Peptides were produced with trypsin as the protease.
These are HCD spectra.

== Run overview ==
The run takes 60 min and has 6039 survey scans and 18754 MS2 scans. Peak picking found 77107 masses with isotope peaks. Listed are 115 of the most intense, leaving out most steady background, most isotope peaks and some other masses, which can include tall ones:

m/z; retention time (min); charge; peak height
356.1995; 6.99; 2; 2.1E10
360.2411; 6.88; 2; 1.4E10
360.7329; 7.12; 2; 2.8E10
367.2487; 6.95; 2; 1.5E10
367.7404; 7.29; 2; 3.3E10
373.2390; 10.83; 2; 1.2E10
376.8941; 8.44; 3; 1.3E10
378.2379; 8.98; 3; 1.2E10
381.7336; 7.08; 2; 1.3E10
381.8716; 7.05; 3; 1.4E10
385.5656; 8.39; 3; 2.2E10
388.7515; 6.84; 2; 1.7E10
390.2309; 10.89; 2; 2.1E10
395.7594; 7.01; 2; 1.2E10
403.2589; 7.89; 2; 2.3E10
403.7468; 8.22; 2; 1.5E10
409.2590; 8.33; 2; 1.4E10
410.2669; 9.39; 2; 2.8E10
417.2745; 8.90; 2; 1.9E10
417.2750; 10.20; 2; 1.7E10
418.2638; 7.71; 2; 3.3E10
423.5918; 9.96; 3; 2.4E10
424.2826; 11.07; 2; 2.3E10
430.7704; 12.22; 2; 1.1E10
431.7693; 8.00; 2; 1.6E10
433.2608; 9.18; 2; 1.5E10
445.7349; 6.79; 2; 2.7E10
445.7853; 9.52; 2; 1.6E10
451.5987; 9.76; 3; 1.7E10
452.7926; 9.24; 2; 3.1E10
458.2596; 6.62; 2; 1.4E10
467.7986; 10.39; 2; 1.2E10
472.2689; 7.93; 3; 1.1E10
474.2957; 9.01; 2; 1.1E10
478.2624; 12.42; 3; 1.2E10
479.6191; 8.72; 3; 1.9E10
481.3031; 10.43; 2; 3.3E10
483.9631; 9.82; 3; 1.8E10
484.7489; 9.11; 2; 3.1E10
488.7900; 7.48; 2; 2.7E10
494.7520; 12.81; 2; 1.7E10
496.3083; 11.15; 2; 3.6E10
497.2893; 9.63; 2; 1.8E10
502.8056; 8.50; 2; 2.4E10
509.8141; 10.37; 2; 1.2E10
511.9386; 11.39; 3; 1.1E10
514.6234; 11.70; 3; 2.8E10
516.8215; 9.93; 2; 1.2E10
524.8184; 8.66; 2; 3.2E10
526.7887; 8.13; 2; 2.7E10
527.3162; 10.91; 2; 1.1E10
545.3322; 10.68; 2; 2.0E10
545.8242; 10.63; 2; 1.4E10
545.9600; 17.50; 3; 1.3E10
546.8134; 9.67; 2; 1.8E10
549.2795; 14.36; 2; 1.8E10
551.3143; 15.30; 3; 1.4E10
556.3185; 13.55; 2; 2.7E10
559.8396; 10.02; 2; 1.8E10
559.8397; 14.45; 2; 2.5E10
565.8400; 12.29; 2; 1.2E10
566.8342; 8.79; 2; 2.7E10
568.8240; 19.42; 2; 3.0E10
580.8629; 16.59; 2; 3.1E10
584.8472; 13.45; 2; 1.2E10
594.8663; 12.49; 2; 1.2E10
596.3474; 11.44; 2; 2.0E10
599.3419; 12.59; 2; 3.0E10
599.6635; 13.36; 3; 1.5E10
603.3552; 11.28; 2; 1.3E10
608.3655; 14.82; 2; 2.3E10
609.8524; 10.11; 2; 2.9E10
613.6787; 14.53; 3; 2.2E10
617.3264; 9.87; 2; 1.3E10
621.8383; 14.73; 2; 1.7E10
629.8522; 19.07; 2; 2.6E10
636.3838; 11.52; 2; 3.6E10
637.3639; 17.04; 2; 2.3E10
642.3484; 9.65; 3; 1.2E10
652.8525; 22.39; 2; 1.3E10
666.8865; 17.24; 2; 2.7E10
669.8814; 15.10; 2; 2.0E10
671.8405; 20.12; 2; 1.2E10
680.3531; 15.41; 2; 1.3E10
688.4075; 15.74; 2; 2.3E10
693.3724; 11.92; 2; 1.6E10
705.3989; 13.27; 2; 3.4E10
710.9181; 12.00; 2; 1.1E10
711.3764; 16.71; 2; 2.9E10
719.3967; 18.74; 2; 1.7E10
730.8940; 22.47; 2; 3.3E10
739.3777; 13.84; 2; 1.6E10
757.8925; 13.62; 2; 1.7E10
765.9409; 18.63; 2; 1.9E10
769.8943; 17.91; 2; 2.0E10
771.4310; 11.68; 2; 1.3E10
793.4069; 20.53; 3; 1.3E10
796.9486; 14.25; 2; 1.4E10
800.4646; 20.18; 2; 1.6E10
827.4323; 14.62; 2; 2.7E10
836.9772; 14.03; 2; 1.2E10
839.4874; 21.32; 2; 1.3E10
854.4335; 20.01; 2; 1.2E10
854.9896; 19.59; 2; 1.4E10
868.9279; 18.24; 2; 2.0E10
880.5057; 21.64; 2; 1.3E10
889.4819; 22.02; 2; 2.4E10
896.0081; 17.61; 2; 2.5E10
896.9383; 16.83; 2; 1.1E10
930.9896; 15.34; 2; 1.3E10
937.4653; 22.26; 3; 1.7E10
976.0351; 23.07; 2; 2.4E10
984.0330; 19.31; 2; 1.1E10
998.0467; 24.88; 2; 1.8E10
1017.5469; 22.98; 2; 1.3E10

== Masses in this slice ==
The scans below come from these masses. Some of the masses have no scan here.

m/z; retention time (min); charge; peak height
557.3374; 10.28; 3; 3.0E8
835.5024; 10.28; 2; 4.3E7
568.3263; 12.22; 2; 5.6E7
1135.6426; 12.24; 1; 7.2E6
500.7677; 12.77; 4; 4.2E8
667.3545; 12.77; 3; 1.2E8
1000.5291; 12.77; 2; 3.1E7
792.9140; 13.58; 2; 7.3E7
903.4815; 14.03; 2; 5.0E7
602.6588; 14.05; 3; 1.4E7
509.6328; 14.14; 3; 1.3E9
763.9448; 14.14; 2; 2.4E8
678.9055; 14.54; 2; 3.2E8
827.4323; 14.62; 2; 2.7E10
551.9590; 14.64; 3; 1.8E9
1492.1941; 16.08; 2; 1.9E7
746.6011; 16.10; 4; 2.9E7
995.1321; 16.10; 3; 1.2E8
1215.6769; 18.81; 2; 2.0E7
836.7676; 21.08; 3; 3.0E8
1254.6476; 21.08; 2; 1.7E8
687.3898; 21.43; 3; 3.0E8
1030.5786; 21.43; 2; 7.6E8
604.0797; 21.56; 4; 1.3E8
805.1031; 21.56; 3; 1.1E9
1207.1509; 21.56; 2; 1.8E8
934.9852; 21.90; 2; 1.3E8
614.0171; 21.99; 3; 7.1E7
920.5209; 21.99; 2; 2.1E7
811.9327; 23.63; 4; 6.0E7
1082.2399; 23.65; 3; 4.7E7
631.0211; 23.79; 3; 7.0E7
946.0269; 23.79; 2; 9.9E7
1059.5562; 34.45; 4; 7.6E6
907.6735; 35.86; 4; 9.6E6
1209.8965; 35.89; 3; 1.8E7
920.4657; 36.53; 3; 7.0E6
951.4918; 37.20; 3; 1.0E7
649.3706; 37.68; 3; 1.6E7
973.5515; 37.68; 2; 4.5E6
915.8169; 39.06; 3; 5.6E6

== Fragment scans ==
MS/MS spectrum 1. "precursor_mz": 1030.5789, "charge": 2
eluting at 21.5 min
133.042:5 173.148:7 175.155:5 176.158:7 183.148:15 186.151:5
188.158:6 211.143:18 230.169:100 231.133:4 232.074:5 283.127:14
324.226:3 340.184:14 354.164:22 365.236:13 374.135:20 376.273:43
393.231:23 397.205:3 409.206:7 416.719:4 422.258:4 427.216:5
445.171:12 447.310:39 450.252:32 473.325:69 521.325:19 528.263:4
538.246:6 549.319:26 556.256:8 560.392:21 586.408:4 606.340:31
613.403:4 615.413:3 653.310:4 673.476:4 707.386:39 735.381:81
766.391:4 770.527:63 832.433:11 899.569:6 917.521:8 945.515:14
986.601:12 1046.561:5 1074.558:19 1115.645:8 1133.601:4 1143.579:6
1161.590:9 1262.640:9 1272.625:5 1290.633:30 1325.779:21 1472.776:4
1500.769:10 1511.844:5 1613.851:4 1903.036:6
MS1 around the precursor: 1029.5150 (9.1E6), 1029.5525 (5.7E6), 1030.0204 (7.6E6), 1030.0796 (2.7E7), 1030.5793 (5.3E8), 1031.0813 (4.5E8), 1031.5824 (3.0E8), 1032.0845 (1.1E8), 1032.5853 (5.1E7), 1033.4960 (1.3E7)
Interpreted peaks:
  230.169 tag ion
  735.381 b(5)
  770.527 y(5)
  376.273 y(1)
  707.386 a(5)
  447.310 y(2)
  450.252 b(2)
  606.340 b(4)
  1290.633 b(10)
  549.319 b(3)
  393.231 b(1)
  560.392 y(3)
  1325.779 y(10)
  521.325 a(3)
  1074.558 b(8)
  211.143 int(PL)
  183.148 int(PL-CO)
  945.515 b(7)
  340.184 int(EPL)
  365.236 a(1)
  986.601 y(7)
  832.433 b(6)
  1500.769 b(12)
  1262.640 a(10)
  1161.590 b(9)
  556.256 int(PLESE)
  917.521 a(7)
  1115.645 y(8)
  1143.579 b(9)-H2O
  899.569 y(6)
  1511.844 y(12)
  1046.561 a(8)
  1272.625 b(10)-H2O
  427.216 int(PLES)
  1472.776 a(12)
  422.258 a(2)
  1133.601 a(9)
  653.310 int(PLESEP)
  1613.851 b(13)
  673.476 y(4)
  397.205 int(GEPL)
  324.226 int(PLI)
ID: (+229.16)-YGVGEPLESEPLIAK(+229.16) - confident, 99%

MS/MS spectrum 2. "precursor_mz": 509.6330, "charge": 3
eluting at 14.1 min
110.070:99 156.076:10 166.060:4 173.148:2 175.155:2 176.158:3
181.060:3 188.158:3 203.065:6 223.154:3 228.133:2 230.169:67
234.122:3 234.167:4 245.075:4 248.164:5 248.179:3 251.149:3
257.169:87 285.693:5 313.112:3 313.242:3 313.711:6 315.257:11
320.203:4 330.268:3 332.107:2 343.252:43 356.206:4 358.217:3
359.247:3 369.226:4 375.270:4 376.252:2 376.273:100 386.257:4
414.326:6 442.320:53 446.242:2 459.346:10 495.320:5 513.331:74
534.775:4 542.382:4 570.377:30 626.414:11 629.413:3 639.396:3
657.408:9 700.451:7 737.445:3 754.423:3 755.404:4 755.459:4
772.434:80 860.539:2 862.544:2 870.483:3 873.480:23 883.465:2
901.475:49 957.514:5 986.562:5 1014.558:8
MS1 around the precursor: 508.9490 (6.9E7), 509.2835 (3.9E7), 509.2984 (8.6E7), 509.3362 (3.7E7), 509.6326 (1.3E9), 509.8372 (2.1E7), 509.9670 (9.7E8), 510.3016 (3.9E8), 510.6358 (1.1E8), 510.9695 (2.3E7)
Interpreted peaks:
  376.273 y(1)
  110.070 imm(H)
  257.169 y(2)^2
  772.434 b(5)
  513.331 y(2)
  230.169 tag ion
  442.320 b(2)
  901.475 b(6)
  343.252 b(1)
  570.377 b(3)
  873.480 a(6)
  315.257 a(1)
  626.414 y(3)
  657.408 b(4)
  1014.558 b(7)
  414.326 a(2)
  203.065 int(SD)
  313.711 y(3)^2
  957.514 y(6)
  986.562 a(7)
  495.320 y(2)-H2O
  542.382 a(3)
  755.459 y(4)
  755.404 b(5)-NH3
  369.226 y(4)-H2O^2
  245.075 int(DE)
  534.775 y(7)-NH3^2
  754.423 b(5)-H2O
  737.445 y(4)-H2O
  629.413 a(4)
  639.396 b(4)-H2O
  359.247 y(1)-NH3
  251.149 int(LH)
  870.483 y(5)
  223.154 int(LH-CO)
  883.465 b(6)-H2O
  332.107 int(SDE)
  228.133 int(VQ)
ID: (+229.16)-LVQSDELHK(+229.16) - confident, 99%

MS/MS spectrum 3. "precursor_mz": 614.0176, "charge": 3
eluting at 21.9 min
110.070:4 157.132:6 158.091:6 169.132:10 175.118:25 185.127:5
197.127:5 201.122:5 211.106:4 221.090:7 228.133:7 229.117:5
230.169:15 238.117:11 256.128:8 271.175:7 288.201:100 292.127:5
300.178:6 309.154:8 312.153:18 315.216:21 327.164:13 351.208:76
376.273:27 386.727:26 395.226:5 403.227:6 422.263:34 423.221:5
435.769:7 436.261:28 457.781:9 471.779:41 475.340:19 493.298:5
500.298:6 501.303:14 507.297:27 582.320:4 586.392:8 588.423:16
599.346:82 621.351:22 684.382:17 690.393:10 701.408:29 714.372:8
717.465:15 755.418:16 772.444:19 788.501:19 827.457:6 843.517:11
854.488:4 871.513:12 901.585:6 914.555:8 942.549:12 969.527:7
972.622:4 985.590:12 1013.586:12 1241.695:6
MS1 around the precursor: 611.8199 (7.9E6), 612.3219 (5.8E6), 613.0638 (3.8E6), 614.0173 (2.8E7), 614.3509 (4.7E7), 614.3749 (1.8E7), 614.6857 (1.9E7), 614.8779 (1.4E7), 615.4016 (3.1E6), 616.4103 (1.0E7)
Interpreted peaks:
  288.201 y(2)
  599.346 y(5)
  351.208 b(4)^2
  471.779 b(7)^2
  701.408 b(4)
  436.261 b(6)^2
  507.297 b(8)^2
  386.727 b(5)^2
  175.118 y(1)
  621.351 b(10)^2
  772.444 b(5)
  312.153 int(DPV)
  684.382 b(4)-NH3
  755.418 b(5)-NH3
  230.169 tag ion
  1013.586 b(8)
  871.513 b(6)
  985.590 a(8)
  942.549 b(7)
  843.517 a(6)
  169.132 int(PV-CO)
  914.555 a(7)
  714.372 y(6)
  969.527 y(9)
  271.175 y(2)-NH3
  1241.695 b(10)
  300.178 y(5)^2
  158.091 y(1)-NH3
  157.132 int(AL-CO)
  403.227 y(3)
  827.457 y(7)
  201.122 int(IS)
  229.117 int(LD)
  185.127 int(AL)
  197.127 int(PV)
  582.320 y(5)-NH3
  854.488 b(6)-NH3
ID: (+229.16)-RISDAVAALDPVDLR - confident, 99%

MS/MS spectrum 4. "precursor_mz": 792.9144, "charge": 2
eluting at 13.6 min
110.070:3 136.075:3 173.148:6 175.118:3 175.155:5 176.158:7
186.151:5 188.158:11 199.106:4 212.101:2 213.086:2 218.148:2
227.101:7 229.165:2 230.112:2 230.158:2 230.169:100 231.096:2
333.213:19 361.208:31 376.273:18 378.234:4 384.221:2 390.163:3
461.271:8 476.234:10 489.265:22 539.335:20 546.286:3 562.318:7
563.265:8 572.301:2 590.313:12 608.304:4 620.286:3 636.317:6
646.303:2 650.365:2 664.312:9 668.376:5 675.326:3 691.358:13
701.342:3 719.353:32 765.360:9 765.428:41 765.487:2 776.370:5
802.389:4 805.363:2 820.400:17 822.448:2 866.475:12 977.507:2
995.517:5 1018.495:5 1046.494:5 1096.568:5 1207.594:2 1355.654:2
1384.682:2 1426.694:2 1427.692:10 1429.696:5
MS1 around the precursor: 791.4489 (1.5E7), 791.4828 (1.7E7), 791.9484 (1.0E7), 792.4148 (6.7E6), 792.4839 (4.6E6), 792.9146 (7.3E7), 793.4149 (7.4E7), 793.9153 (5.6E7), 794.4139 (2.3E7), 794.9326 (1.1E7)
Interpreted peaks:
  230.169 tag ion
  765.428 y(4)
  719.353 b(4)
  361.208 b(1)
  489.265 b(2)
  539.335 y(2)
  333.213 a(1)
  376.273 y(1)
  820.400 b(5)
  691.358 a(4)
  590.313 b(3)
  866.475 y(5)
  461.271 a(2)
  562.318 a(3)
  227.101 int(PE)
  1018.495 a(7)
  668.376 y(3)
  1096.568 y(7)
  1046.494 b(7)
  995.517 y(6)
  199.106 int(TP)
  802.389 b(5)-H2O
  390.163 int(PEY)
  136.075 imm(Y)
  701.342 b(4)-H2O
  212.101 int(QT-H2O)
  231.096 int(TE)
  213.086 int(TE-H2O)
  230.112 int(QT)
  977.507 y(6)-H2O
  650.365 y(3)-H2O
  572.301 b(3)-H2O
  1207.594 y(8)-NH3
ID: (+229.16)-MQTETPEYK(+229.16) - confident, 99%

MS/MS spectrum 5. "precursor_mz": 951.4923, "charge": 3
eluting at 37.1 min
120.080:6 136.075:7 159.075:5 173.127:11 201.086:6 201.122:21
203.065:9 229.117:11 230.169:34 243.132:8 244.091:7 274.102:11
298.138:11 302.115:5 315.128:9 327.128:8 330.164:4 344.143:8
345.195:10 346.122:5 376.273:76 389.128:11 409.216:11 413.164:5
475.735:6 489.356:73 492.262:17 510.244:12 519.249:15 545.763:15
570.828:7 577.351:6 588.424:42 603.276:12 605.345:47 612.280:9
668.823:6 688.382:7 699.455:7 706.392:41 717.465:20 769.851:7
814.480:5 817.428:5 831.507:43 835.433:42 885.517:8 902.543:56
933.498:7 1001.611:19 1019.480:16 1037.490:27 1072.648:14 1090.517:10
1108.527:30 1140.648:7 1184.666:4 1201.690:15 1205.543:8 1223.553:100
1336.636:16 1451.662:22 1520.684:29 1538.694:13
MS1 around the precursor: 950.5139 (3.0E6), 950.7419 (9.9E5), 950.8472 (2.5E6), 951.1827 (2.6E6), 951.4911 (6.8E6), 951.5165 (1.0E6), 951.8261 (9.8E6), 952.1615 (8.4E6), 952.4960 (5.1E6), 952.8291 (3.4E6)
Interpreted peaks:
  1223.553 b(9)
  376.273 y(1)
  489.356 y(2)
  902.543 y(6)
  605.345 b(3)
  831.507 y(5)
  588.424 y(3)
  835.433 b(5)
  706.392 b(4)
  230.169 tag ion
  1108.527 b(8)
  1520.684 b(12)-H2O
  1037.490 b(7)
  1451.662 b(11)
  201.122 int(SI)
  717.465 y(4)
  1001.611 y(7)
  492.262 b(2)
  1019.480 b(7)-H2O
  1336.636 b(10)
  1201.690 y(9)
  1072.648 y(8)
  1538.694 b(12)
  229.117 int(DL)
  173.127 int(SI-CO)
  274.102 int(DSA)
  389.128 int(DSAD)
  345.195 b(1)
  1090.517 b(8)-H2O
  315.128 int(ANE)
  203.065 int(DS)
  344.143 int(DLD)
  1205.543 b(9)-H2O
  885.517 y(6)-NH3
  243.132 int(IE)
  244.091 int(NE)
  688.382 b(4)-H2O
  699.455 y(4)-H2O
  201.086 int(EA)
  120.080 imm(F)
  577.351 a(3)
  814.480 y(5)-NH3
  346.122 int(TED)
  159.075 int(SA)
  817.428 b(5)-H2O
  330.164 int(SIE)
  1184.666 y(9)-NH3
ID: (+229.16)-DFLTEDSADLDSIEAVANEVLK(+229.16) - confident, 99%

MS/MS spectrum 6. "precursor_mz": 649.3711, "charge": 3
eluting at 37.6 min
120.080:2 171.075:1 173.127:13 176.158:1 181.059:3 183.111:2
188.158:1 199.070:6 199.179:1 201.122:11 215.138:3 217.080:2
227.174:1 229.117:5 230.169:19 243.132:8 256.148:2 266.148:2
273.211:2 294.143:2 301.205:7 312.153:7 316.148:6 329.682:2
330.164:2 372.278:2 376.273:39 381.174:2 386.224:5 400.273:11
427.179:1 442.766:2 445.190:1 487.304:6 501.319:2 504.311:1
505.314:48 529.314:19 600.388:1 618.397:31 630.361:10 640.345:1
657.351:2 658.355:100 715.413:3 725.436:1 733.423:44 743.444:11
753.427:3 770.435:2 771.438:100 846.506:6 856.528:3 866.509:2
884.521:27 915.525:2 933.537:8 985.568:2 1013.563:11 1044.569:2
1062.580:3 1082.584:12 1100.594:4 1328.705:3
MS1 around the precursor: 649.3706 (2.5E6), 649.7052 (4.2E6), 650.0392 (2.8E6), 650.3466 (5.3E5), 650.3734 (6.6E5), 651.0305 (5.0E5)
Interpreted peaks:
  771.438 b(5)
  658.355 b(4)
  505.314 y(2)
  733.423 y(4)
  376.273 y(1)
  618.397 y(3)
  884.521 b(6)
  529.314 b(3)
  230.169 tag ion
  173.127 int(SL-CO)
  1082.584 b(8)-H2O
  201.122 int(SL)
  743.444 a(5)
  1013.563 b(7)
  400.273 b(2)
  630.361 a(4)
  243.132 int(EL)
  933.537 y(6)
  312.153 int(LES-H2O)
  301.205 b(1)
  487.304 y(2)-H2O
  316.148 int(SLD)
  199.070 int(ES-H2O)
  846.506 y(5)
  229.117 int(VE)
  1100.594 b(8)
  715.413 y(4)-H2O
  1062.580 y(7)
  856.528 a(6)
  215.138 int(EL-CO)
  753.427 b(5)-H2O
  1328.705 b(10)
  1044.569 y(7)-H2O
  501.319 a(3)
  217.080 int(ES)
  372.278 a(2)
  273.211 a(1)
  915.525 y(6)-H2O
  985.568 a(7)
  330.164 int(LES)
  866.509 b(6)-H2O
  183.111 int(SL-H2O)
  199.179 int(LL-CO)
  640.345 b(4)-H2O
  227.174 int(LL)
  600.388 y(3)-H2O
  445.190 int(ESLD)
ID: (+229.16)-AVEELLESLDLEK(+229.16) - confident, 99%

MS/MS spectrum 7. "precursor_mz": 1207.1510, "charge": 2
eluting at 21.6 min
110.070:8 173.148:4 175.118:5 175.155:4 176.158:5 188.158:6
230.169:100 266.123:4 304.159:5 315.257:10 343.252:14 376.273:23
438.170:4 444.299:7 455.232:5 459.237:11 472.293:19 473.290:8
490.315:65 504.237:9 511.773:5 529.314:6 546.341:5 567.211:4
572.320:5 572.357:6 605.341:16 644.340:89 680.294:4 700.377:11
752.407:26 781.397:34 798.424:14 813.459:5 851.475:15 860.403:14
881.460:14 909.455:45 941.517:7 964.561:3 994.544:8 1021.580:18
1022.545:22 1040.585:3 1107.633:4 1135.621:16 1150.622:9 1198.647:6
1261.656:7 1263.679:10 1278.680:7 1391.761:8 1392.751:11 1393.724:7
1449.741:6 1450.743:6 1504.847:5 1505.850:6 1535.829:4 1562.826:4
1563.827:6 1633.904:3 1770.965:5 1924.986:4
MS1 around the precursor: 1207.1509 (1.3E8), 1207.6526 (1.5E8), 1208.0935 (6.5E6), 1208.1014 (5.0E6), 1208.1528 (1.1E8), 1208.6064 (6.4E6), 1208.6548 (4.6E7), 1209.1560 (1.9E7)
Interpreted peaks:
  230.169 tag ion
  644.340 b(4)
  490.315 y(2)
  909.455 b(6)
  781.397 b(5)
  752.407 y(4)
  376.273 y(1)
  1022.545 b(7)
  472.293 b(2)
  1021.580 y(7)
  605.341 y(3)
  1135.621 b(8)
  851.475 y(5)
  881.460 a(6)
  343.252 b(1)
  1263.679 b(9)
  315.257 a(1)
  1150.622 y(8)
  110.070 imm(H)
  994.544 a(7)
  473.290 y(2)-NH3
  1391.761 y(10)
  1278.680 y(9)
  1261.656 y(9)-NH3
  444.299 a(2)
  1505.850 y(11) iso1
  1450.743 b(11) iso1
  1563.827 b(12) iso1
  1198.647 precursor-NH3^2
  529.314 b(3)
  1449.741 b(11)
  1504.847 y(11)
  1924.986 y(15)-NH3
  266.123 int(HQ)
  1562.826 b(12)
  1107.633 a(8)
  438.170 int(GDHQ)
  964.561 y(6)
ID: (+229.16)-LEGDHQLLQEGLVFDNK(+229.16) - confident, 99%

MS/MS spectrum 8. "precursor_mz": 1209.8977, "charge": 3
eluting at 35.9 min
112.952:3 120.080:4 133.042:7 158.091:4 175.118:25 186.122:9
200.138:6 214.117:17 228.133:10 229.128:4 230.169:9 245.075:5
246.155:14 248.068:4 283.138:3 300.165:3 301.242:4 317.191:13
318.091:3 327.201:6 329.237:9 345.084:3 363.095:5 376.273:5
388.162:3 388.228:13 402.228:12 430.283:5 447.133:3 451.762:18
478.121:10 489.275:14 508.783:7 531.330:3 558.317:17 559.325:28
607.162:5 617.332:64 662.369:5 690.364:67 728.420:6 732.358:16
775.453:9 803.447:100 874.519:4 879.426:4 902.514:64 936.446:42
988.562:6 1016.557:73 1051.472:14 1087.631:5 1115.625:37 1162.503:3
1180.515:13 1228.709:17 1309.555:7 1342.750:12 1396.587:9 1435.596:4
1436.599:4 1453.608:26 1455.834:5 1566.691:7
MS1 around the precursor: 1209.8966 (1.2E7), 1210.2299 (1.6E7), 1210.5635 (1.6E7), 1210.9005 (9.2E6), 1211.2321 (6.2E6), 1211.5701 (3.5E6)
Interpreted peaks:
  803.447 b(5)
  1016.557 b(7)
  690.364 b(4)
  902.514 b(6)
  617.332 y(7)
  936.446 y(10)
  1115.625 b(8)
  559.325 b(3)
  1453.608 y(15)
  175.118 y(1)
  214.117 int(VN)
  1228.709 b(9)
  732.358 y(8)
  1051.472 y(11)
  489.275 y(5)
  246.155 y(2)
  317.191 y(3)
  388.228 y(4)
  1180.515 y(12)
  1342.750 b(10)
  478.121 int(C(+57.02)SDD)
  228.133 int(LN)
  230.169 tag ion
  1396.587 y(14)
  186.122 int(VN-CO)
  329.237 b(1)
  775.453 a(5)
  133.042 imm(C(cam))
  1566.691 y(16)
  1309.555 y(13)
  327.201 int(LVN)
  988.562 a(7)
  200.138 int(LN-CO)
  363.095 int(C(+57.02)SD)
  1455.834 b(11)
  662.369 a(4)
  430.283 b(2)
  245.075 int(DE)
  1087.631 a(8)
  874.519 a(6)
  879.426 y(9)
  229.128 y(2)-NH3
  1436.599 y(15)-H2O iso1
  158.091 y(1)-NH3
  301.242 a(1)
  248.068 int(C(+57.02)S)
  120.080 imm(F)
  1435.596 y(15)-H2O
  531.330 a(3)
  300.165 y(3)-NH3
  1162.503 y(12)-H2O
  318.091 int(SDD)
  447.133 int(SDDE)
  388.162 int(NIC(+57.02))
  345.084 int(C(+57.02)SD-H2O)
ID: (+229.16)-VTEMLVNVLNIC(+57.02)SDDELGSEEDGFDGATAAAR - confident, 99%

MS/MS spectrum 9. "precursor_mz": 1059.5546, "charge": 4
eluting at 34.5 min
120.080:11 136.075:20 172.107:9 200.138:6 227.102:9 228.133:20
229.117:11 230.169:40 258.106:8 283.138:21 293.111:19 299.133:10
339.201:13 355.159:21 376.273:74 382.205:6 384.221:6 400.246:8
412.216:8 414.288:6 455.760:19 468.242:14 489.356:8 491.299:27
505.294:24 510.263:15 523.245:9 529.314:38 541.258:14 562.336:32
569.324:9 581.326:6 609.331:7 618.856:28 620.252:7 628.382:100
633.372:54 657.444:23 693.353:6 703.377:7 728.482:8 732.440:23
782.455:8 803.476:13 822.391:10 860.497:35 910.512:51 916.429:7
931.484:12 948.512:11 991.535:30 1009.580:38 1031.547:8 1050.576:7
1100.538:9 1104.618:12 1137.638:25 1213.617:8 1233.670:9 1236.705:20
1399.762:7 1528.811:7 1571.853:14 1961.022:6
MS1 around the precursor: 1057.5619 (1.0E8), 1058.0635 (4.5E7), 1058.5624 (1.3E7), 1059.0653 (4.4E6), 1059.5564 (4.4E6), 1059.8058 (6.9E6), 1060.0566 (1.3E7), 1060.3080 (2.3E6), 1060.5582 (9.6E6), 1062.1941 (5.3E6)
Interpreted peaks:
  628.382 b(4)
  376.273 y(1)
  633.372 y(4)
  910.512 b(7)
  230.169 tag ion
  529.314 b(3)
  1009.580 b(8)
  860.497 y(7)
  562.336 y(3)
  991.535 y(8)
  491.299 y(2)
  1137.638 b(9)
  732.440 y(5)
  283.138 int(PGQ)
  355.159 int(PEQ)
  228.133 int(QV)
  1236.705 b(10)
  136.075 imm(Y)
  293.111 int(YE)
  510.263 int(PGQVQ)
  468.242 int(ELQP)
  1571.853 y(13)
  541.258 int(PSNLE)
  339.201 int(LQP)
  803.476 y(6)
  1104.618 y(9)
  229.117 int(ID)
  299.133 int(PSN)
  1233.670 y(10)
  227.102 int(EP)
  412.216 int(PSNL)
  782.455 b(6)
  258.106 int(EQ)
  1399.762 b(11)
  1528.811 b(12)
  609.331 int(PGQVQV)
  200.138 int(QV-CO)
  414.288 b(2)
  382.205 int(VPGQ)
  581.326 int(PLQEI)
  693.353 int(PEQPLQ)
ID: (+229.16)-AIDVPGQVQVYELQPSNLEPEQPLQEIMGAVAADK(+229.16) - confident, 99%

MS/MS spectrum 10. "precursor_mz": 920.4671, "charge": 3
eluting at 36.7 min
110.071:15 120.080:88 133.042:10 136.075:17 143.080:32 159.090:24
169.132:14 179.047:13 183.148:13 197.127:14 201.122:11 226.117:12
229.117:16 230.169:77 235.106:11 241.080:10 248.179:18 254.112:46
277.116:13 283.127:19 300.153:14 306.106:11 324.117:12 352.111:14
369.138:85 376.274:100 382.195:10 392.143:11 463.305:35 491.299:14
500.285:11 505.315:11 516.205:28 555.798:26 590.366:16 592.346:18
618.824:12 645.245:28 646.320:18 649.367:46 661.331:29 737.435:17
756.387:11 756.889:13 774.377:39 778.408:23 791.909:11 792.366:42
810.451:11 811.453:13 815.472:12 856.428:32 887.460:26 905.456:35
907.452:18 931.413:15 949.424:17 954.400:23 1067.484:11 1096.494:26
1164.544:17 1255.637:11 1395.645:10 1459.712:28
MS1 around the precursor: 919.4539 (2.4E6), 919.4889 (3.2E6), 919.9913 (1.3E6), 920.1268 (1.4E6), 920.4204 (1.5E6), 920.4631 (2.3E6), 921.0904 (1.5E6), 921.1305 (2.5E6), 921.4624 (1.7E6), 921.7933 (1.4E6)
Interpreted peaks:
  230.169 tag ion
  792.366 b(5)
  905.456 b(6)
  661.331 b(4)
  1459.712 y(12)
  159.090 imm(W)
  815.472 y(6)
ID: (+229.16)-QSSEMIPVAQPSVMDDIEVWLR - tentative, 60% / none of these - tentative, 40%

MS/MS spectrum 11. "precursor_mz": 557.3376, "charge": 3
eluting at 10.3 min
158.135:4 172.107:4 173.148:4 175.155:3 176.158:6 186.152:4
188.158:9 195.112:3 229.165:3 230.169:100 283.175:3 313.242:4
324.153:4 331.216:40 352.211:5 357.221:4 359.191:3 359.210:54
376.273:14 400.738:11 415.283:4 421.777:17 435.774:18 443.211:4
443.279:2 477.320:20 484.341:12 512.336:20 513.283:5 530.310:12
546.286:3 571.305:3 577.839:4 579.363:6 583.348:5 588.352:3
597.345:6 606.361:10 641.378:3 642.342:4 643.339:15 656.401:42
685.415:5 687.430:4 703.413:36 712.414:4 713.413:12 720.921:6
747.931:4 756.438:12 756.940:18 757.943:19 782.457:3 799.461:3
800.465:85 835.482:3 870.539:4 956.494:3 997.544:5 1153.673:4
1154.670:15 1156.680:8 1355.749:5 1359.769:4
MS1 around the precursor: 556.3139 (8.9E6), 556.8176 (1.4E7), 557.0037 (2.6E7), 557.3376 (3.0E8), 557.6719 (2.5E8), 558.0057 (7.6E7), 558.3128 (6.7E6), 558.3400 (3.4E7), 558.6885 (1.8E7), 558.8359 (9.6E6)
Interpreted peaks:
  230.169 tag ion
  800.465 y(5)
  359.210 b(1)
  656.401 y(8)^2
  331.216 a(1)
  703.413 y(4)
  512.336 int(PGK(+229.16))
  477.320 y(2)
  435.774 b(4)^2
  376.273 y(1)
  400.738 y(5)^2
  606.361 y(3)
  579.363 y(6)^2
  597.345 b(7)^2
  513.283 b(3)
  352.211 y(4)^2
  870.539 b(4)
  415.283 int(GK(+229.16))
  324.153 int(PPE)
  835.482 int(PGK(+229.16)PPE)
  195.112 int(PP)
  782.457 y(5)-H2O
  588.352 y(3)-H2O
ID: (+229.16)-EPGK(+229.16)PPETK(+229.16) - confident, 99%

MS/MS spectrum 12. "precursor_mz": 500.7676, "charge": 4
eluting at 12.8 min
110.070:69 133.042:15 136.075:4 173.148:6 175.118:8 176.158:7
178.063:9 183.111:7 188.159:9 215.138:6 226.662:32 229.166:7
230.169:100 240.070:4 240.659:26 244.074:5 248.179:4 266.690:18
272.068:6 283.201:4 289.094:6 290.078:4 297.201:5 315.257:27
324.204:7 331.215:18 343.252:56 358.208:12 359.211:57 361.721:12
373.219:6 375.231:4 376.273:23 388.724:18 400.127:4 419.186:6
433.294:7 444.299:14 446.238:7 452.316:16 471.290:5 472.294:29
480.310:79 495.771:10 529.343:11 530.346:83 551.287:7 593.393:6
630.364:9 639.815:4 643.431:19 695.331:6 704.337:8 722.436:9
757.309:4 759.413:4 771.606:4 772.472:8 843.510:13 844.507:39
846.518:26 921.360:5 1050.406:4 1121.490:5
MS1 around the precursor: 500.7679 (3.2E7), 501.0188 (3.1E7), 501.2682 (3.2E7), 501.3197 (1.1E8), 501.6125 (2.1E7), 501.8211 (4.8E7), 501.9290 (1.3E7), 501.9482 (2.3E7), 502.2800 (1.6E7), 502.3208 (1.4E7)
Interpreted peaks:
  230.169 tag ion
  480.310 b(2)
  110.070 imm(H)
  343.252 b(1)
  315.257 a(1)
  240.659 b(2)^2
  376.273 y(1)
  266.690 y(2)^2
  388.724 y(4)^2
  452.316 a(2)
  133.042 imm(C(cam))
  361.721 b(4)^2
  495.771 y(6)^2
  722.436 b(4)
  704.337 y(9)^2
  551.287 y(7)-NH3^2
  446.238 y(5)^2
  324.204 y(3)^2
  695.331 y(9)-H2O^2
  593.393 b(3)
  297.201 b(3)^2
  639.815 y(8)^2
  759.413 y(4)-NH3
ID: (+229.16)-IHLEC(+57.02)QVDEDRK(+229.16) - confident, 99%

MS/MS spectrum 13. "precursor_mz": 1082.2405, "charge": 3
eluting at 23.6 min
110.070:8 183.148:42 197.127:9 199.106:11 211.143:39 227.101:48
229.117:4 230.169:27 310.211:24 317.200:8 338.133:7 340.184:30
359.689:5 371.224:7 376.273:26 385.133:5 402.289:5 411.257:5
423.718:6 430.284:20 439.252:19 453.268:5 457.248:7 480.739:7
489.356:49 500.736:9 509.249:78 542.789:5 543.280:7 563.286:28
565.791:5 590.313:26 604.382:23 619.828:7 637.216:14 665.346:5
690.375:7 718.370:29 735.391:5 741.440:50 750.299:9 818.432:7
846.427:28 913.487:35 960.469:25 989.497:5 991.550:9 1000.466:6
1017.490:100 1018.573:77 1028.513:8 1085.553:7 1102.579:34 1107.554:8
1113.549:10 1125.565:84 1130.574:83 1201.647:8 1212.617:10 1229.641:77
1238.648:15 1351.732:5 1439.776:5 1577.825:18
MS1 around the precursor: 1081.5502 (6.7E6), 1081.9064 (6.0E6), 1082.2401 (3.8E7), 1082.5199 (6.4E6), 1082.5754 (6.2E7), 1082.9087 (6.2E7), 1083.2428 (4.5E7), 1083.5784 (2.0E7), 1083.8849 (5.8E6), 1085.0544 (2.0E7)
Interpreted peaks:
  1017.490 b(7)
  1125.565 y(8)
  1130.574 b(8)
  1229.641 b(9)
  741.440 y(4)
  489.356 y(2)
  227.101 int(EP)
  183.148 int(PI-CO)
  211.143 int(PI)
  913.487 y(6)
  1102.579 a(8)
  340.184 int(PEI)
  718.370 b(4)
  846.427 b(5)
  563.286 y(8)^2
  230.169 tag ion
  376.273 y(1)
  590.313 b(3)
  960.469 b(6)
  310.211 int(IVP)
  604.382 y(3)
  430.284 b(2)
  439.252 int(PIVE)
  1577.825 y(12)
  1238.648 y(9)
  637.216 int(PDGDHD)
  199.106 int(EP-CO)
  1212.617 b(9)-NH3
  1113.549 b(8)-NH3
  197.127 int(VP)
  1107.554 y(8)-H2O
  1028.513 y(7)
  110.070 imm(H)
  317.200 b(1)
  1201.647 a(9)
  619.828 y(9)^2
  818.432 a(5)
  457.248 y(6)^2
  690.375 a(4)
  371.224 y(4)^2
  1000.466 b(7)-NH3
  1439.776 b(11)
  1351.732 y(10)
  453.268 int(PEIL)
  665.346 int(PIVEPE)
  402.289 a(2)
  989.497 a(7)
  385.133 int(PDGD)
  229.117 int(VE)
ID: (+229.16)-SIC(+57.02)QQNGIVPIVEPEILPDGDHDLK(+229.16) - confident, 99%

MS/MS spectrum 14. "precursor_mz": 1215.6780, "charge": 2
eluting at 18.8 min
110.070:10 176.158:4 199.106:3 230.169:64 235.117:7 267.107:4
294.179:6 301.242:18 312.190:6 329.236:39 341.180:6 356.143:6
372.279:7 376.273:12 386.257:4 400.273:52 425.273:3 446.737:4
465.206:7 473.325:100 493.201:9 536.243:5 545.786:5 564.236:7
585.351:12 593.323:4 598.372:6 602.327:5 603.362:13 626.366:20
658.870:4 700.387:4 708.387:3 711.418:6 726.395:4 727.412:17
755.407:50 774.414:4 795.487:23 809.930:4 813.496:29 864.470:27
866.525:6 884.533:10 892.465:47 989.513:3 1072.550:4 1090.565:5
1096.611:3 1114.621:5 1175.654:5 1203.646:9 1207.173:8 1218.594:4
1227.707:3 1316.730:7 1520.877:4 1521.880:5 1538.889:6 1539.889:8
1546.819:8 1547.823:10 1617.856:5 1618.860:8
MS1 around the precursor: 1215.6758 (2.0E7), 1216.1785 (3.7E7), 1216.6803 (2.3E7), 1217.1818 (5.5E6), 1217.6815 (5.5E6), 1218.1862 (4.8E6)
Interpreted peaks: no ion series assigned
ID: unidentified

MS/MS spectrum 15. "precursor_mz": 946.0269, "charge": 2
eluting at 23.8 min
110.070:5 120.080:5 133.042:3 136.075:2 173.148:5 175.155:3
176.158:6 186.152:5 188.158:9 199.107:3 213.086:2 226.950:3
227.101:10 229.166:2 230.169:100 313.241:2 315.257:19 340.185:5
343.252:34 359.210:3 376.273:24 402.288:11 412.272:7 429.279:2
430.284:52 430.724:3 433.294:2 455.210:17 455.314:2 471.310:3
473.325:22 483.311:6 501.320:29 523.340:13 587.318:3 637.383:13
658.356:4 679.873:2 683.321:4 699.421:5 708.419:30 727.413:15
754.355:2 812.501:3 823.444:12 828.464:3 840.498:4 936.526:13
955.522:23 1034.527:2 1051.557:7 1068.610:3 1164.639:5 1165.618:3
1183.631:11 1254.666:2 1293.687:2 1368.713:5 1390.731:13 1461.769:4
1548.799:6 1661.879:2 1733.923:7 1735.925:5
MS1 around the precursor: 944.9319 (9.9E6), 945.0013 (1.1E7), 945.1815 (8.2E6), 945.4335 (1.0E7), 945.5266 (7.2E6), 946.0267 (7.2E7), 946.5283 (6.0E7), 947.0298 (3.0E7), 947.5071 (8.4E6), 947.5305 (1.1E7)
Interpreted peaks:
  230.169 tag ion
  430.284 b(2)
  343.252 b(1)
  708.419 y(4)
  501.320 b(3)
  376.273 y(1)
  955.522 b(7)
  473.325 a(3)
  315.257 a(1)
  455.210 int(PELD)
  727.413 b(5)
  936.526 y(6)
  523.340 y(2)
  637.383 y(3)
  1390.731 y(10)
  823.444 y(5)
  402.288 a(2)
  1183.631 b(9)
  227.101 int(PE)
  1051.557 y(7)
  412.272 b(2)-H2O
  483.311 b(3)-H2O
  1548.799 y(12)
  120.080 imm(F)
  1368.713 b(11)
  340.185 int(PEL)
  1164.639 y(8)
  699.421 a(5)
  840.498 b(6)
  1461.769 y(11)
  683.321 int(PELDID)
  199.107 int(PE-CO)
  1165.618 b(9)-H2O
  812.501 a(6)
  1068.610 b(8)
  1293.687 y(9)
  1254.666 b(10)
  1034.527 y(7)-NH3
ID: (+229.16)-LSAPELDIDANFK(+229.16) - confident, 99%

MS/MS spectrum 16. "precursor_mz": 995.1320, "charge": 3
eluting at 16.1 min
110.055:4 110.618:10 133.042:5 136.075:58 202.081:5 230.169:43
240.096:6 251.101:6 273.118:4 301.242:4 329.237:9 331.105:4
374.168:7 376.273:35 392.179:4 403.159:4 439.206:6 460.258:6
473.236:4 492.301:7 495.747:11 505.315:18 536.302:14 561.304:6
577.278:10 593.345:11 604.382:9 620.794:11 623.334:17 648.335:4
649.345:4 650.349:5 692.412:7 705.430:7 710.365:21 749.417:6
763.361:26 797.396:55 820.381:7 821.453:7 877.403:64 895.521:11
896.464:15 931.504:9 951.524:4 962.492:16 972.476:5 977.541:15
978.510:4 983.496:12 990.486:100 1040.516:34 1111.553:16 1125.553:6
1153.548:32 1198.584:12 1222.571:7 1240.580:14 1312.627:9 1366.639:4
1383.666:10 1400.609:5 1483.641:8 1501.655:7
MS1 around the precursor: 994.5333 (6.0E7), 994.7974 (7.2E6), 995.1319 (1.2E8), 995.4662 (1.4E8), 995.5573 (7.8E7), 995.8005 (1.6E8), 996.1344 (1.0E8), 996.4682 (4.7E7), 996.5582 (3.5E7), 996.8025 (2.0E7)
Interpreted peaks:
  990.486 b(8)
  877.403 b(7)
  136.075 imm(Y)
  797.396 y(5)
  230.169 tag ion
  376.273 y(1)
  1040.516 y(8)
  1153.548 b(9)
  763.361 b(5)
  710.365 y(4)
  623.334 y(3)
  962.492 a(8)
  1111.553 y(9)
  896.464 y(6)
  536.302 y(2)
  1240.580 b(10)
  1198.584 y(10)
  983.496 y(7)
  1383.666 y(12)
  1312.627 y(11)
  1483.641 b(12)-H2O
  1222.571 b(10)-H2O
  1501.655 b(12)
  820.381 b(6)
  561.304 b(3)
  251.101 int(YS)
  460.258 b(2)
  1125.553 a(9)
  1400.609 b(11)
  133.042 imm(C(cam))
  972.476 b(8)-H2O
  202.081 int(NS)
  1366.639 y(12)-NH3
  273.118 int(ANS)
  648.335 b(4)
ID: (+229.16)-TETSDGGLYSC(+57.02)TVANSAGSVSSSC(+57.02)K(+229.16) - confident, 99%

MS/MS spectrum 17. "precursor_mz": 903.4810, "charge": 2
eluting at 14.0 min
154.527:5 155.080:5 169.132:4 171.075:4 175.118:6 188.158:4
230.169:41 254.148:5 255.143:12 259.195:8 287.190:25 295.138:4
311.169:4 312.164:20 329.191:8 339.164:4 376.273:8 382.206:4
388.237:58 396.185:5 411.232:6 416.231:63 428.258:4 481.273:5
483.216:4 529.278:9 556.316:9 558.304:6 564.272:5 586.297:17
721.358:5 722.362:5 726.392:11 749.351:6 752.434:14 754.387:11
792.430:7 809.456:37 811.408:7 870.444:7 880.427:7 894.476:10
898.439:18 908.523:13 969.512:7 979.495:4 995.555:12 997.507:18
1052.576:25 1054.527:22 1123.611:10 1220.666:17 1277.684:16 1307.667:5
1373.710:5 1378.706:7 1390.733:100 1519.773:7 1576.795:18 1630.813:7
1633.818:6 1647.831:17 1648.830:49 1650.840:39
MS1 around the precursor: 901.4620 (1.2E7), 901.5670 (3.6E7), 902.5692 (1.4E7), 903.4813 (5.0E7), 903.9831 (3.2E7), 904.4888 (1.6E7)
Interpreted peaks:
  1390.733 y(16)
  416.231 b(2)
  388.237 a(2)
  230.169 tag ion
  809.456 y(9)
  287.190 b(1)
  1052.576 y(12)
  1054.527 b(10)
  312.164 y(3)-NH3
  898.439 b(8)
  997.507 b(9)
  586.297 b(4)
  1220.666 y(14)
  1277.684 y(15)
  752.434 y(8)
  908.523 y(10)
  995.555 y(11)
  255.143 y(2)-NH3
  754.387 b(6)
  726.392 a(6)
  1123.611 y(13)
  894.476 precursor-H2O^2
  556.316 y(6)
  529.278 b(3)
  329.191 y(3)
  259.195 a(1)
  1519.773 y(17)
  969.512 a(9)
  880.427 b(8)-H2O
  792.430 y(9)-NH3
  870.444 a(8)
  811.408 b(7)
  1378.706 b(14)
  411.232 y(4)-NH3
  558.304 a(4)
  175.118 y(1)
  1373.710 y(16)-NH3
  481.273 int(PVGAVG)
  254.148 int(VGP)
  155.080 int(GP)
  1307.667 b(13)
  396.185 int(P(+15.99)GPAG)
  171.075 int(P(+15.99)G)
  979.495 b(9)-H2O
  339.164 int(P(+15.99)GPA)
  311.169 int(GPVG)
  428.258 y(4)
  483.216 int(P(+15.99)GPAGS)
ID: (+229.16)-GEP(+15.99)GPAGSVGPVGAVGPR - fairly confident, 90%

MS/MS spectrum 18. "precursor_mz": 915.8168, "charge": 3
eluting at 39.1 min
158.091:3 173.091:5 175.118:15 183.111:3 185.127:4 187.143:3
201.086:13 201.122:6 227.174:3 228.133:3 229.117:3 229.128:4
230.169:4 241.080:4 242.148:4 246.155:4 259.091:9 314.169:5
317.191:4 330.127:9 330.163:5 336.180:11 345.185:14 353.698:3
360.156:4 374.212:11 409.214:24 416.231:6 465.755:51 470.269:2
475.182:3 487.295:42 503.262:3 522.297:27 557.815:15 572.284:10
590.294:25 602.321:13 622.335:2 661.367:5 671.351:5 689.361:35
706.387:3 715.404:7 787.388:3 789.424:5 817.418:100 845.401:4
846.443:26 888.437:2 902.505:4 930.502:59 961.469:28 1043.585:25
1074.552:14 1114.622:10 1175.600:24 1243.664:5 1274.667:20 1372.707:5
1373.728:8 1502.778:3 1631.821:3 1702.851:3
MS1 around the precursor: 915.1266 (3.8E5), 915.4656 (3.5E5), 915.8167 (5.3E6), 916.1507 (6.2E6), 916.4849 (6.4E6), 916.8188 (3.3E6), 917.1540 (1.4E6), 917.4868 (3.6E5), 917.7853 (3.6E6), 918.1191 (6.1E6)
Interpreted peaks:
  817.418 b(6)
  930.502 b(7)
  487.295 y(5)
  689.361 b(5)
  961.469 y(9)
  846.443 y(8)
  590.294 b(4)
  1043.585 b(8)
  1175.600 y(11)
  1274.667 y(12)
  175.118 y(1)
  1074.552 y(10)
  602.321 y(6)
  201.086 int(AE)
  374.212 y(4)
  1114.622 b(9)
  572.284 b(4)-H2O
  259.091 int(EE)
  330.127 int(AEE)
  1373.728 y(13)
  715.404 y(7)
  201.122 int(VT)
  416.231 b(2)
  661.367 a(5)
  330.163 int(TLD)
  671.351 b(5)-H2O
  789.424 a(6)
  1243.664 b(10)
  173.091 int(AE-CO)
  314.169 int(LAE)
  1372.707 b(11)
  317.191 y(3)
  241.080 int(EE-H2O)
  246.155 y(2)
  360.156 int(LDM)
  902.505 a(7)
  230.169 tag ion
  185.127 int(LA)
  229.128 y(2)-NH3
  242.148 int(QL)
  158.091 y(1)-NH3
  229.117 int(EV)
  1502.778 y(14)
  227.174 int(LL)
  183.111 int(VT-H2O)
  503.262 b(3)
  1631.821 y(15)
  475.182 int(DMLD)
  1702.851 y(16)
  228.133 int(VQ)
  470.269 y(5)-NH3
ID: (+229.16)-ADSSVQLLAEEVVTLDMLDLGAAR - confident, 99%

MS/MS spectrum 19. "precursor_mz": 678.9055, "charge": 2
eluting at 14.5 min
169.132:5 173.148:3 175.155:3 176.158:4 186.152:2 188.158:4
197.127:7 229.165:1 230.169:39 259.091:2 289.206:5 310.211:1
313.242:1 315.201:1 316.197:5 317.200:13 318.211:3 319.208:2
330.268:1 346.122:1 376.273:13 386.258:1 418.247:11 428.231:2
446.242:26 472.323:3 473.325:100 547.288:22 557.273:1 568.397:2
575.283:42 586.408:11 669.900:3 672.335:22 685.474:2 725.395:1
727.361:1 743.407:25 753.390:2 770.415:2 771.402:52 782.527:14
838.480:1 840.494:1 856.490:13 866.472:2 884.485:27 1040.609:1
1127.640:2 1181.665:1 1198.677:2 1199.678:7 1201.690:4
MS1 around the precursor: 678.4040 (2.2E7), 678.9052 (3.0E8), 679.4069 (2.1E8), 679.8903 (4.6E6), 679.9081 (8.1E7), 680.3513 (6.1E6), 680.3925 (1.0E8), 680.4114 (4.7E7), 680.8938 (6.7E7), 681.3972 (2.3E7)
Interpreted peaks:
  473.325 y(2)
  771.402 b(5)
  575.283 b(3)
  230.169 tag ion
  884.485 b(6)
  446.242 b(2)
  743.407 a(5)
  672.335 b(4)
  547.288 a(3)
  782.527 y(5)
  856.490 a(6)
  317.200 b(1)
  376.273 y(1)
  586.408 y(3)
  418.247 a(2)
  197.127 int(PV)
  289.206 a(1)
  169.132 int(PV-CO)
  669.900 precursor-H2O^2
  685.474 y(4)
  866.472 b(6)-H2O
  753.390 b(5)-H2O
  428.231 b(2)-H2O
  259.091 int(EE)
  568.397 y(3)-H2O
  310.211 int(PVI)
  557.273 b(3)-H2O
  1040.609 y(7)
ID: (+229.16)-SEEPVIPK(+229.16) - confident, 99%

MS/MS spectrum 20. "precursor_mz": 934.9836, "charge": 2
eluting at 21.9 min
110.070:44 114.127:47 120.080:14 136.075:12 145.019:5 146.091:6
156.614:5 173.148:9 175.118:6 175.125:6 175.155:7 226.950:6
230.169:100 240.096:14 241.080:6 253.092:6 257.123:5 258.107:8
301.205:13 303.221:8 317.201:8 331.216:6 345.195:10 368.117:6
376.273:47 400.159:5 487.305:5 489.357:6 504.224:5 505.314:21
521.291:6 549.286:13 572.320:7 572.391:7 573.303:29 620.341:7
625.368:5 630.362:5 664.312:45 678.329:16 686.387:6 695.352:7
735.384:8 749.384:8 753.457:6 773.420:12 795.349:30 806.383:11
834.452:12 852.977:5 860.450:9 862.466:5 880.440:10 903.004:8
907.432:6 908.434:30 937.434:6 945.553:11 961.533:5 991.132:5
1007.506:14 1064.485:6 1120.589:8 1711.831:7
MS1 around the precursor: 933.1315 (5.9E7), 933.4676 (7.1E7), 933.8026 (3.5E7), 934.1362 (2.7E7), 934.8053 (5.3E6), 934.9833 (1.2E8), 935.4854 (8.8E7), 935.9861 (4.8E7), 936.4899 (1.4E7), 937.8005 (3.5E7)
Interpreted peaks:
  230.169 tag ion
  376.273 y(1)
  664.312 b(4)
  908.434 b(6)
  795.349 b(5)
  505.314 y(2)
  1007.506 b(7)
  549.286 b(3)
  880.440 a(6)
  303.221 a(1)
  1120.589 b(8)
  749.384 y(4)
  620.341 y(3)
  331.216 b(1)
  521.291 a(3)
  862.466 y(5)
  961.533 y(6)
  487.305 y(2)-H2O
ID: (+229.16)-TSMDMLVLEDEK(+229.16) - confident, 99%

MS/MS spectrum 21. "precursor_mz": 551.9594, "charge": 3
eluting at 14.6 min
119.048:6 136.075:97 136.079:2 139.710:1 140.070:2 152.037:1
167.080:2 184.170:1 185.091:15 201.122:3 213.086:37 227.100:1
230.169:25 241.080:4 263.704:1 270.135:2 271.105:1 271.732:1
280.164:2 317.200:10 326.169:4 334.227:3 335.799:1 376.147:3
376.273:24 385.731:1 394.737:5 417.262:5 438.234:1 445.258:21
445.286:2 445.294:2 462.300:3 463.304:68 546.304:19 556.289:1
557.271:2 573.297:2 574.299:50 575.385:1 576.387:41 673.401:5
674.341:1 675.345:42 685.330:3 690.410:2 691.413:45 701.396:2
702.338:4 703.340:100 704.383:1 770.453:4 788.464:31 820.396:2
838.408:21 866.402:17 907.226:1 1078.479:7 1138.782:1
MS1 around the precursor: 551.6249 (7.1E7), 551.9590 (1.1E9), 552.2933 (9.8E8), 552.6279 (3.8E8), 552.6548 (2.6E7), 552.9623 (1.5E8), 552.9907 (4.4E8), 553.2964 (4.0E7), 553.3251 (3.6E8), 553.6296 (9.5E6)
Interpreted peaks:
  703.340 b(4)
  136.075 imm(Y)
  463.304 y(2)
  574.299 b(3)
  691.413 y(4)
  675.345 a(4)
  576.387 y(3)
  213.086 int(PD)
  788.464 y(5)
  230.169 tag ion
  376.273 y(1)
  445.258 b(2)
  838.408 a(5)
  546.304 a(3)
  866.402 b(5)
  185.091 int(PD-CO)
  317.200 b(1)
  1078.479 b(7)
  394.737 y(5)^2
  673.401 y(4)-H2O
  417.262 a(2)
  770.453 y(5)-H2O
  326.169 int(PDL)
  201.122 int(LS)
  685.330 b(4)-H2O
  376.147 int(YPD)
  445.294 y(2)-H2O
  557.271 b(3)-NH3
  385.731 y(5)-H2O^2
  556.289 b(3)-H2O
ID: (+229.16)-SQEEYPDLSK(+229.16) - confident, 99%

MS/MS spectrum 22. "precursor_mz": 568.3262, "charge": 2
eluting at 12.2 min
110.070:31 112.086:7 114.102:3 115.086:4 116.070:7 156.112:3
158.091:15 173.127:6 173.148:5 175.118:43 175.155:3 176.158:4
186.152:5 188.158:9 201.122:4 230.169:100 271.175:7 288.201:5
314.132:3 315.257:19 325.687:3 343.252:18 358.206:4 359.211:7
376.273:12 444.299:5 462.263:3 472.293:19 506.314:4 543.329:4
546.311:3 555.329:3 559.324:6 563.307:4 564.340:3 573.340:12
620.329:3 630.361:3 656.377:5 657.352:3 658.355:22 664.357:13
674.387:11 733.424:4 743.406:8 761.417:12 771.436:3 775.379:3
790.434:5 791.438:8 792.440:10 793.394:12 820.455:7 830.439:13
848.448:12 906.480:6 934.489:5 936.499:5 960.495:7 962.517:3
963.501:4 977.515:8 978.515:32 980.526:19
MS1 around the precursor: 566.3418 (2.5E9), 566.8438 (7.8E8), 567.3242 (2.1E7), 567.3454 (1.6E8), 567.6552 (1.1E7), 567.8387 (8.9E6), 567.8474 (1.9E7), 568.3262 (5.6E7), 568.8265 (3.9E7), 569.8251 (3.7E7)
Interpreted peaks:
  230.169 tag ion
  175.118 y(1)
  472.293 b(2)
  315.257 a(1)
  343.252 b(1)
  158.091 y(1)-NH3
  664.357 y(6)
  830.439 b(6)-H2O
  761.417 b(5)
  848.448 b(6)
  793.394 y(7)
  573.340 b(3)
  674.387 b(4)
  743.406 b(5)-H2O
  271.175 y(2)-NH3
  820.455 a(6)
  112.086 imm(R-NH3)
  559.324 precursor-H2O^2
  444.299 a(2)
  656.377 b(4)-H2O
  288.201 y(2)
  733.424 a(5)
  563.307 y(5)
  358.206 y(3)-NH3
  555.329 b(3)-H2O
  462.263 y(4)
ID: (+229.16)-IETTSSLR - confident, 99%

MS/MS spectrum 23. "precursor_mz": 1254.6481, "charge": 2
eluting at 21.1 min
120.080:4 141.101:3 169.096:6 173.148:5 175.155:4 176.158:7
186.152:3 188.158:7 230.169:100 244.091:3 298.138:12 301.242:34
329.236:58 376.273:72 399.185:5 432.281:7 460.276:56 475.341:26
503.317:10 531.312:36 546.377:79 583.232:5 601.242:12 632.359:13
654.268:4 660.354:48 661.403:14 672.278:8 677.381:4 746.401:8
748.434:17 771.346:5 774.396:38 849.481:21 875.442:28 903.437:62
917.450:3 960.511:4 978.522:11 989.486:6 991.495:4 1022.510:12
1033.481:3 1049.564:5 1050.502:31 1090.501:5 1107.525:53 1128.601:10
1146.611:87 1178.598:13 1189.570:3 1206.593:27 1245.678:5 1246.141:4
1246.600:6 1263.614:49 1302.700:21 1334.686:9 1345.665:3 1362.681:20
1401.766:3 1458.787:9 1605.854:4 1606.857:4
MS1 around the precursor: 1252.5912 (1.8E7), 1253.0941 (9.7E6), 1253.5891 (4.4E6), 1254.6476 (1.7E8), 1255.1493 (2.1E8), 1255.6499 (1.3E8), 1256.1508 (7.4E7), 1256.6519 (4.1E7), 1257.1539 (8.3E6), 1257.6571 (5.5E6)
Interpreted peaks:
  230.169 tag ion
  1146.611 y(9)
  546.377 y(3)
  376.273 y(1)
  903.437 b(6)
  329.236 b(1)
  460.276 b(2)
  1107.525 b(8)
  1263.614 b(10)
  660.354 b(4)
  774.396 b(5)
  531.312 b(3)
  301.242 a(1)
  1050.502 b(7)
  875.442 a(6)
  1206.593 b(9)
  475.341 y(2)
  849.481 y(6)
  1302.700 y(11)
  1362.681 b(11)
  748.434 y(5)
  661.403 y(4)
  632.359 a(4)
  1178.598 a(9)
  1022.510 a(7)
  601.242 int(PAETSD)
  298.138 int(PAE)
  978.522 y(7)
  503.317 a(3)
  1128.601 y(9)-H2O
  1334.686 a(11)
  1458.787 y(13)
  746.401 a(5)
  432.281 a(2)
  169.096 int(PA)
  989.486 y(17)^2
  399.185 int(PAET)
  1090.501 b(8)-NH3
  1245.678 y(10)
  1049.564 y(8)
  1606.857 y(14) iso1
  960.511 y(7)-H2O
  120.080 imm(F)
  1605.854 y(14)
  1246.141 precursor-NH3^2
  1345.665 b(11)-NH3
  1401.766 y(12)
  1189.570 b(9)-NH3
  141.101 int(PA-CO)
  1033.481 b(7)-NH3
  244.091 int(EN)
ID: (+229.16)-VMAENEFGVGVPAETSDAVK(+229.16) - confident, 99%

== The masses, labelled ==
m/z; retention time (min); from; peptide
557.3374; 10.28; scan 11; (+229.16)-EPGK(+229.16)PPETK(+229.16)
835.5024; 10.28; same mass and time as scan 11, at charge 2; (+229.16)-EPGK(+229.16)PPETK(+229.16)
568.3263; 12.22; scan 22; (+229.16)-IETTSSLR
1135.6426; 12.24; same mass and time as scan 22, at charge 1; (+229.16)-IETTSSLR
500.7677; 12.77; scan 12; (+229.16)-IHLEC(+57.02)QVDEDRK(+229.16)
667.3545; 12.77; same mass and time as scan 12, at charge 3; (+229.16)-IHLEC(+57.02)QVDEDRK(+229.16)
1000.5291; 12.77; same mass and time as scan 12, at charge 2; (+229.16)-IHLEC(+57.02)QVDEDRK(+229.16)
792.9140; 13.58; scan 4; (+229.16)-MQTETPEYK(+229.16)
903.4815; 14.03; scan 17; (+229.16)-GEP(+15.99)GPAGSVGPVGAVGPR
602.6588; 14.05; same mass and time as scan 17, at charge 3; (+229.16)-GEP(+15.99)GPAGSVGPVGAVGPR
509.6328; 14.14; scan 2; (+229.16)-LVQSDELHK(+229.16)
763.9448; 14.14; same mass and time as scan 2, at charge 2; (+229.16)-LVQSDELHK(+229.16)
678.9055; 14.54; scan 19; (+229.16)-SEEPVIPK(+229.16)
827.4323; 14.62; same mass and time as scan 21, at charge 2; (+229.16)-SQEEYPDLSK(+229.16)
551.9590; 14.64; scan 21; (+229.16)-SQEEYPDLSK(+229.16)
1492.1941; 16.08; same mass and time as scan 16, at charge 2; (+229.16)-TETSDGGLYSC(+57.02)TVANSAGSVSSSC(+57.02)K(+229.16)
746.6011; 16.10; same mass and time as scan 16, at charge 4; (+229.16)-TETSDGGLYSC(+57.02)TVANSAGSVSSSC(+57.02)K(+229.16)
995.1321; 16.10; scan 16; (+229.16)-TETSDGGLYSC(+57.02)TVANSAGSVSSSC(+57.02)K(+229.16)
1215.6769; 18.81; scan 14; not assigned
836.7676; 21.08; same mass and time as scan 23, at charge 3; (+229.16)-VMAENEFGVGVPAETSDAVK(+229.16)
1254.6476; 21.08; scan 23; (+229.16)-VMAENEFGVGVPAETSDAVK(+229.16)
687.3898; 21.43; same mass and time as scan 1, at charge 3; (+229.16)-YGVGEPLESEPLIAK(+229.16)
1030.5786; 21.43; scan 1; (+229.16)-YGVGEPLESEPLIAK(+229.16)
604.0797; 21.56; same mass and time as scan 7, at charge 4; (+229.16)-LEGDHQLLQEGLVFDNK(+229.16)
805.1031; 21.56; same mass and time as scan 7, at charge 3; (+229.16)-LEGDHQLLQEGLVFDNK(+229.16)
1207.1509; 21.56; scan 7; (+229.16)-LEGDHQLLQEGLVFDNK(+229.16)
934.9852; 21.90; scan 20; (+229.16)-TSMDMLVLEDEK(+229.16)
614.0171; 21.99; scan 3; (+229.16)-RISDAVAALDPVDLR
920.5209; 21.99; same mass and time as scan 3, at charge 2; (+229.16)-RISDAVAALDPVDLR
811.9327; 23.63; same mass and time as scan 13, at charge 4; (+229.16)-SIC(+57.02)QQNGIVPIVEPEILPDGDHDLK(+229.16)
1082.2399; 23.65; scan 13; (+229.16)-SIC(+57.02)QQNGIVPIVEPEILPDGDHDLK(+229.16)
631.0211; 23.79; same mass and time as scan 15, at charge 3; (+229.16)-LSAPELDIDANFK(+229.16)
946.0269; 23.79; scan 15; (+229.16)-LSAPELDIDANFK(+229.16)
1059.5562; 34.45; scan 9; (+229.16)-AIDVPGQVQVYELQPSNLEPEQPLQEIMGAVAADK(+229.16)
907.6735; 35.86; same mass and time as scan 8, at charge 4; (+229.16)-VTEMLVNVLNIC(+57.02)SDDELGSEEDGFDGATAAAR
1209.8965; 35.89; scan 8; (+229.16)-VTEMLVNVLNIC(+57.02)SDDELGSEEDGFDGATAAAR
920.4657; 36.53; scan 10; (+229.16)-QSSEMIPVAQPSVMDDIEVWLR (uncertain)
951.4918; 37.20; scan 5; (+229.16)-DFLTEDSADLDSIEAVANEVLK(+229.16)
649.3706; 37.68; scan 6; (+229.16)-AVEELLESLDLEK(+229.16)
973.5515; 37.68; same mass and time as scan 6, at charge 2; (+229.16)-AVEELLESLDLEK(+229.16)
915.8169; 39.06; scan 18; (+229.16)-ADSSVQLLAEEVVTLDMLDLGAAR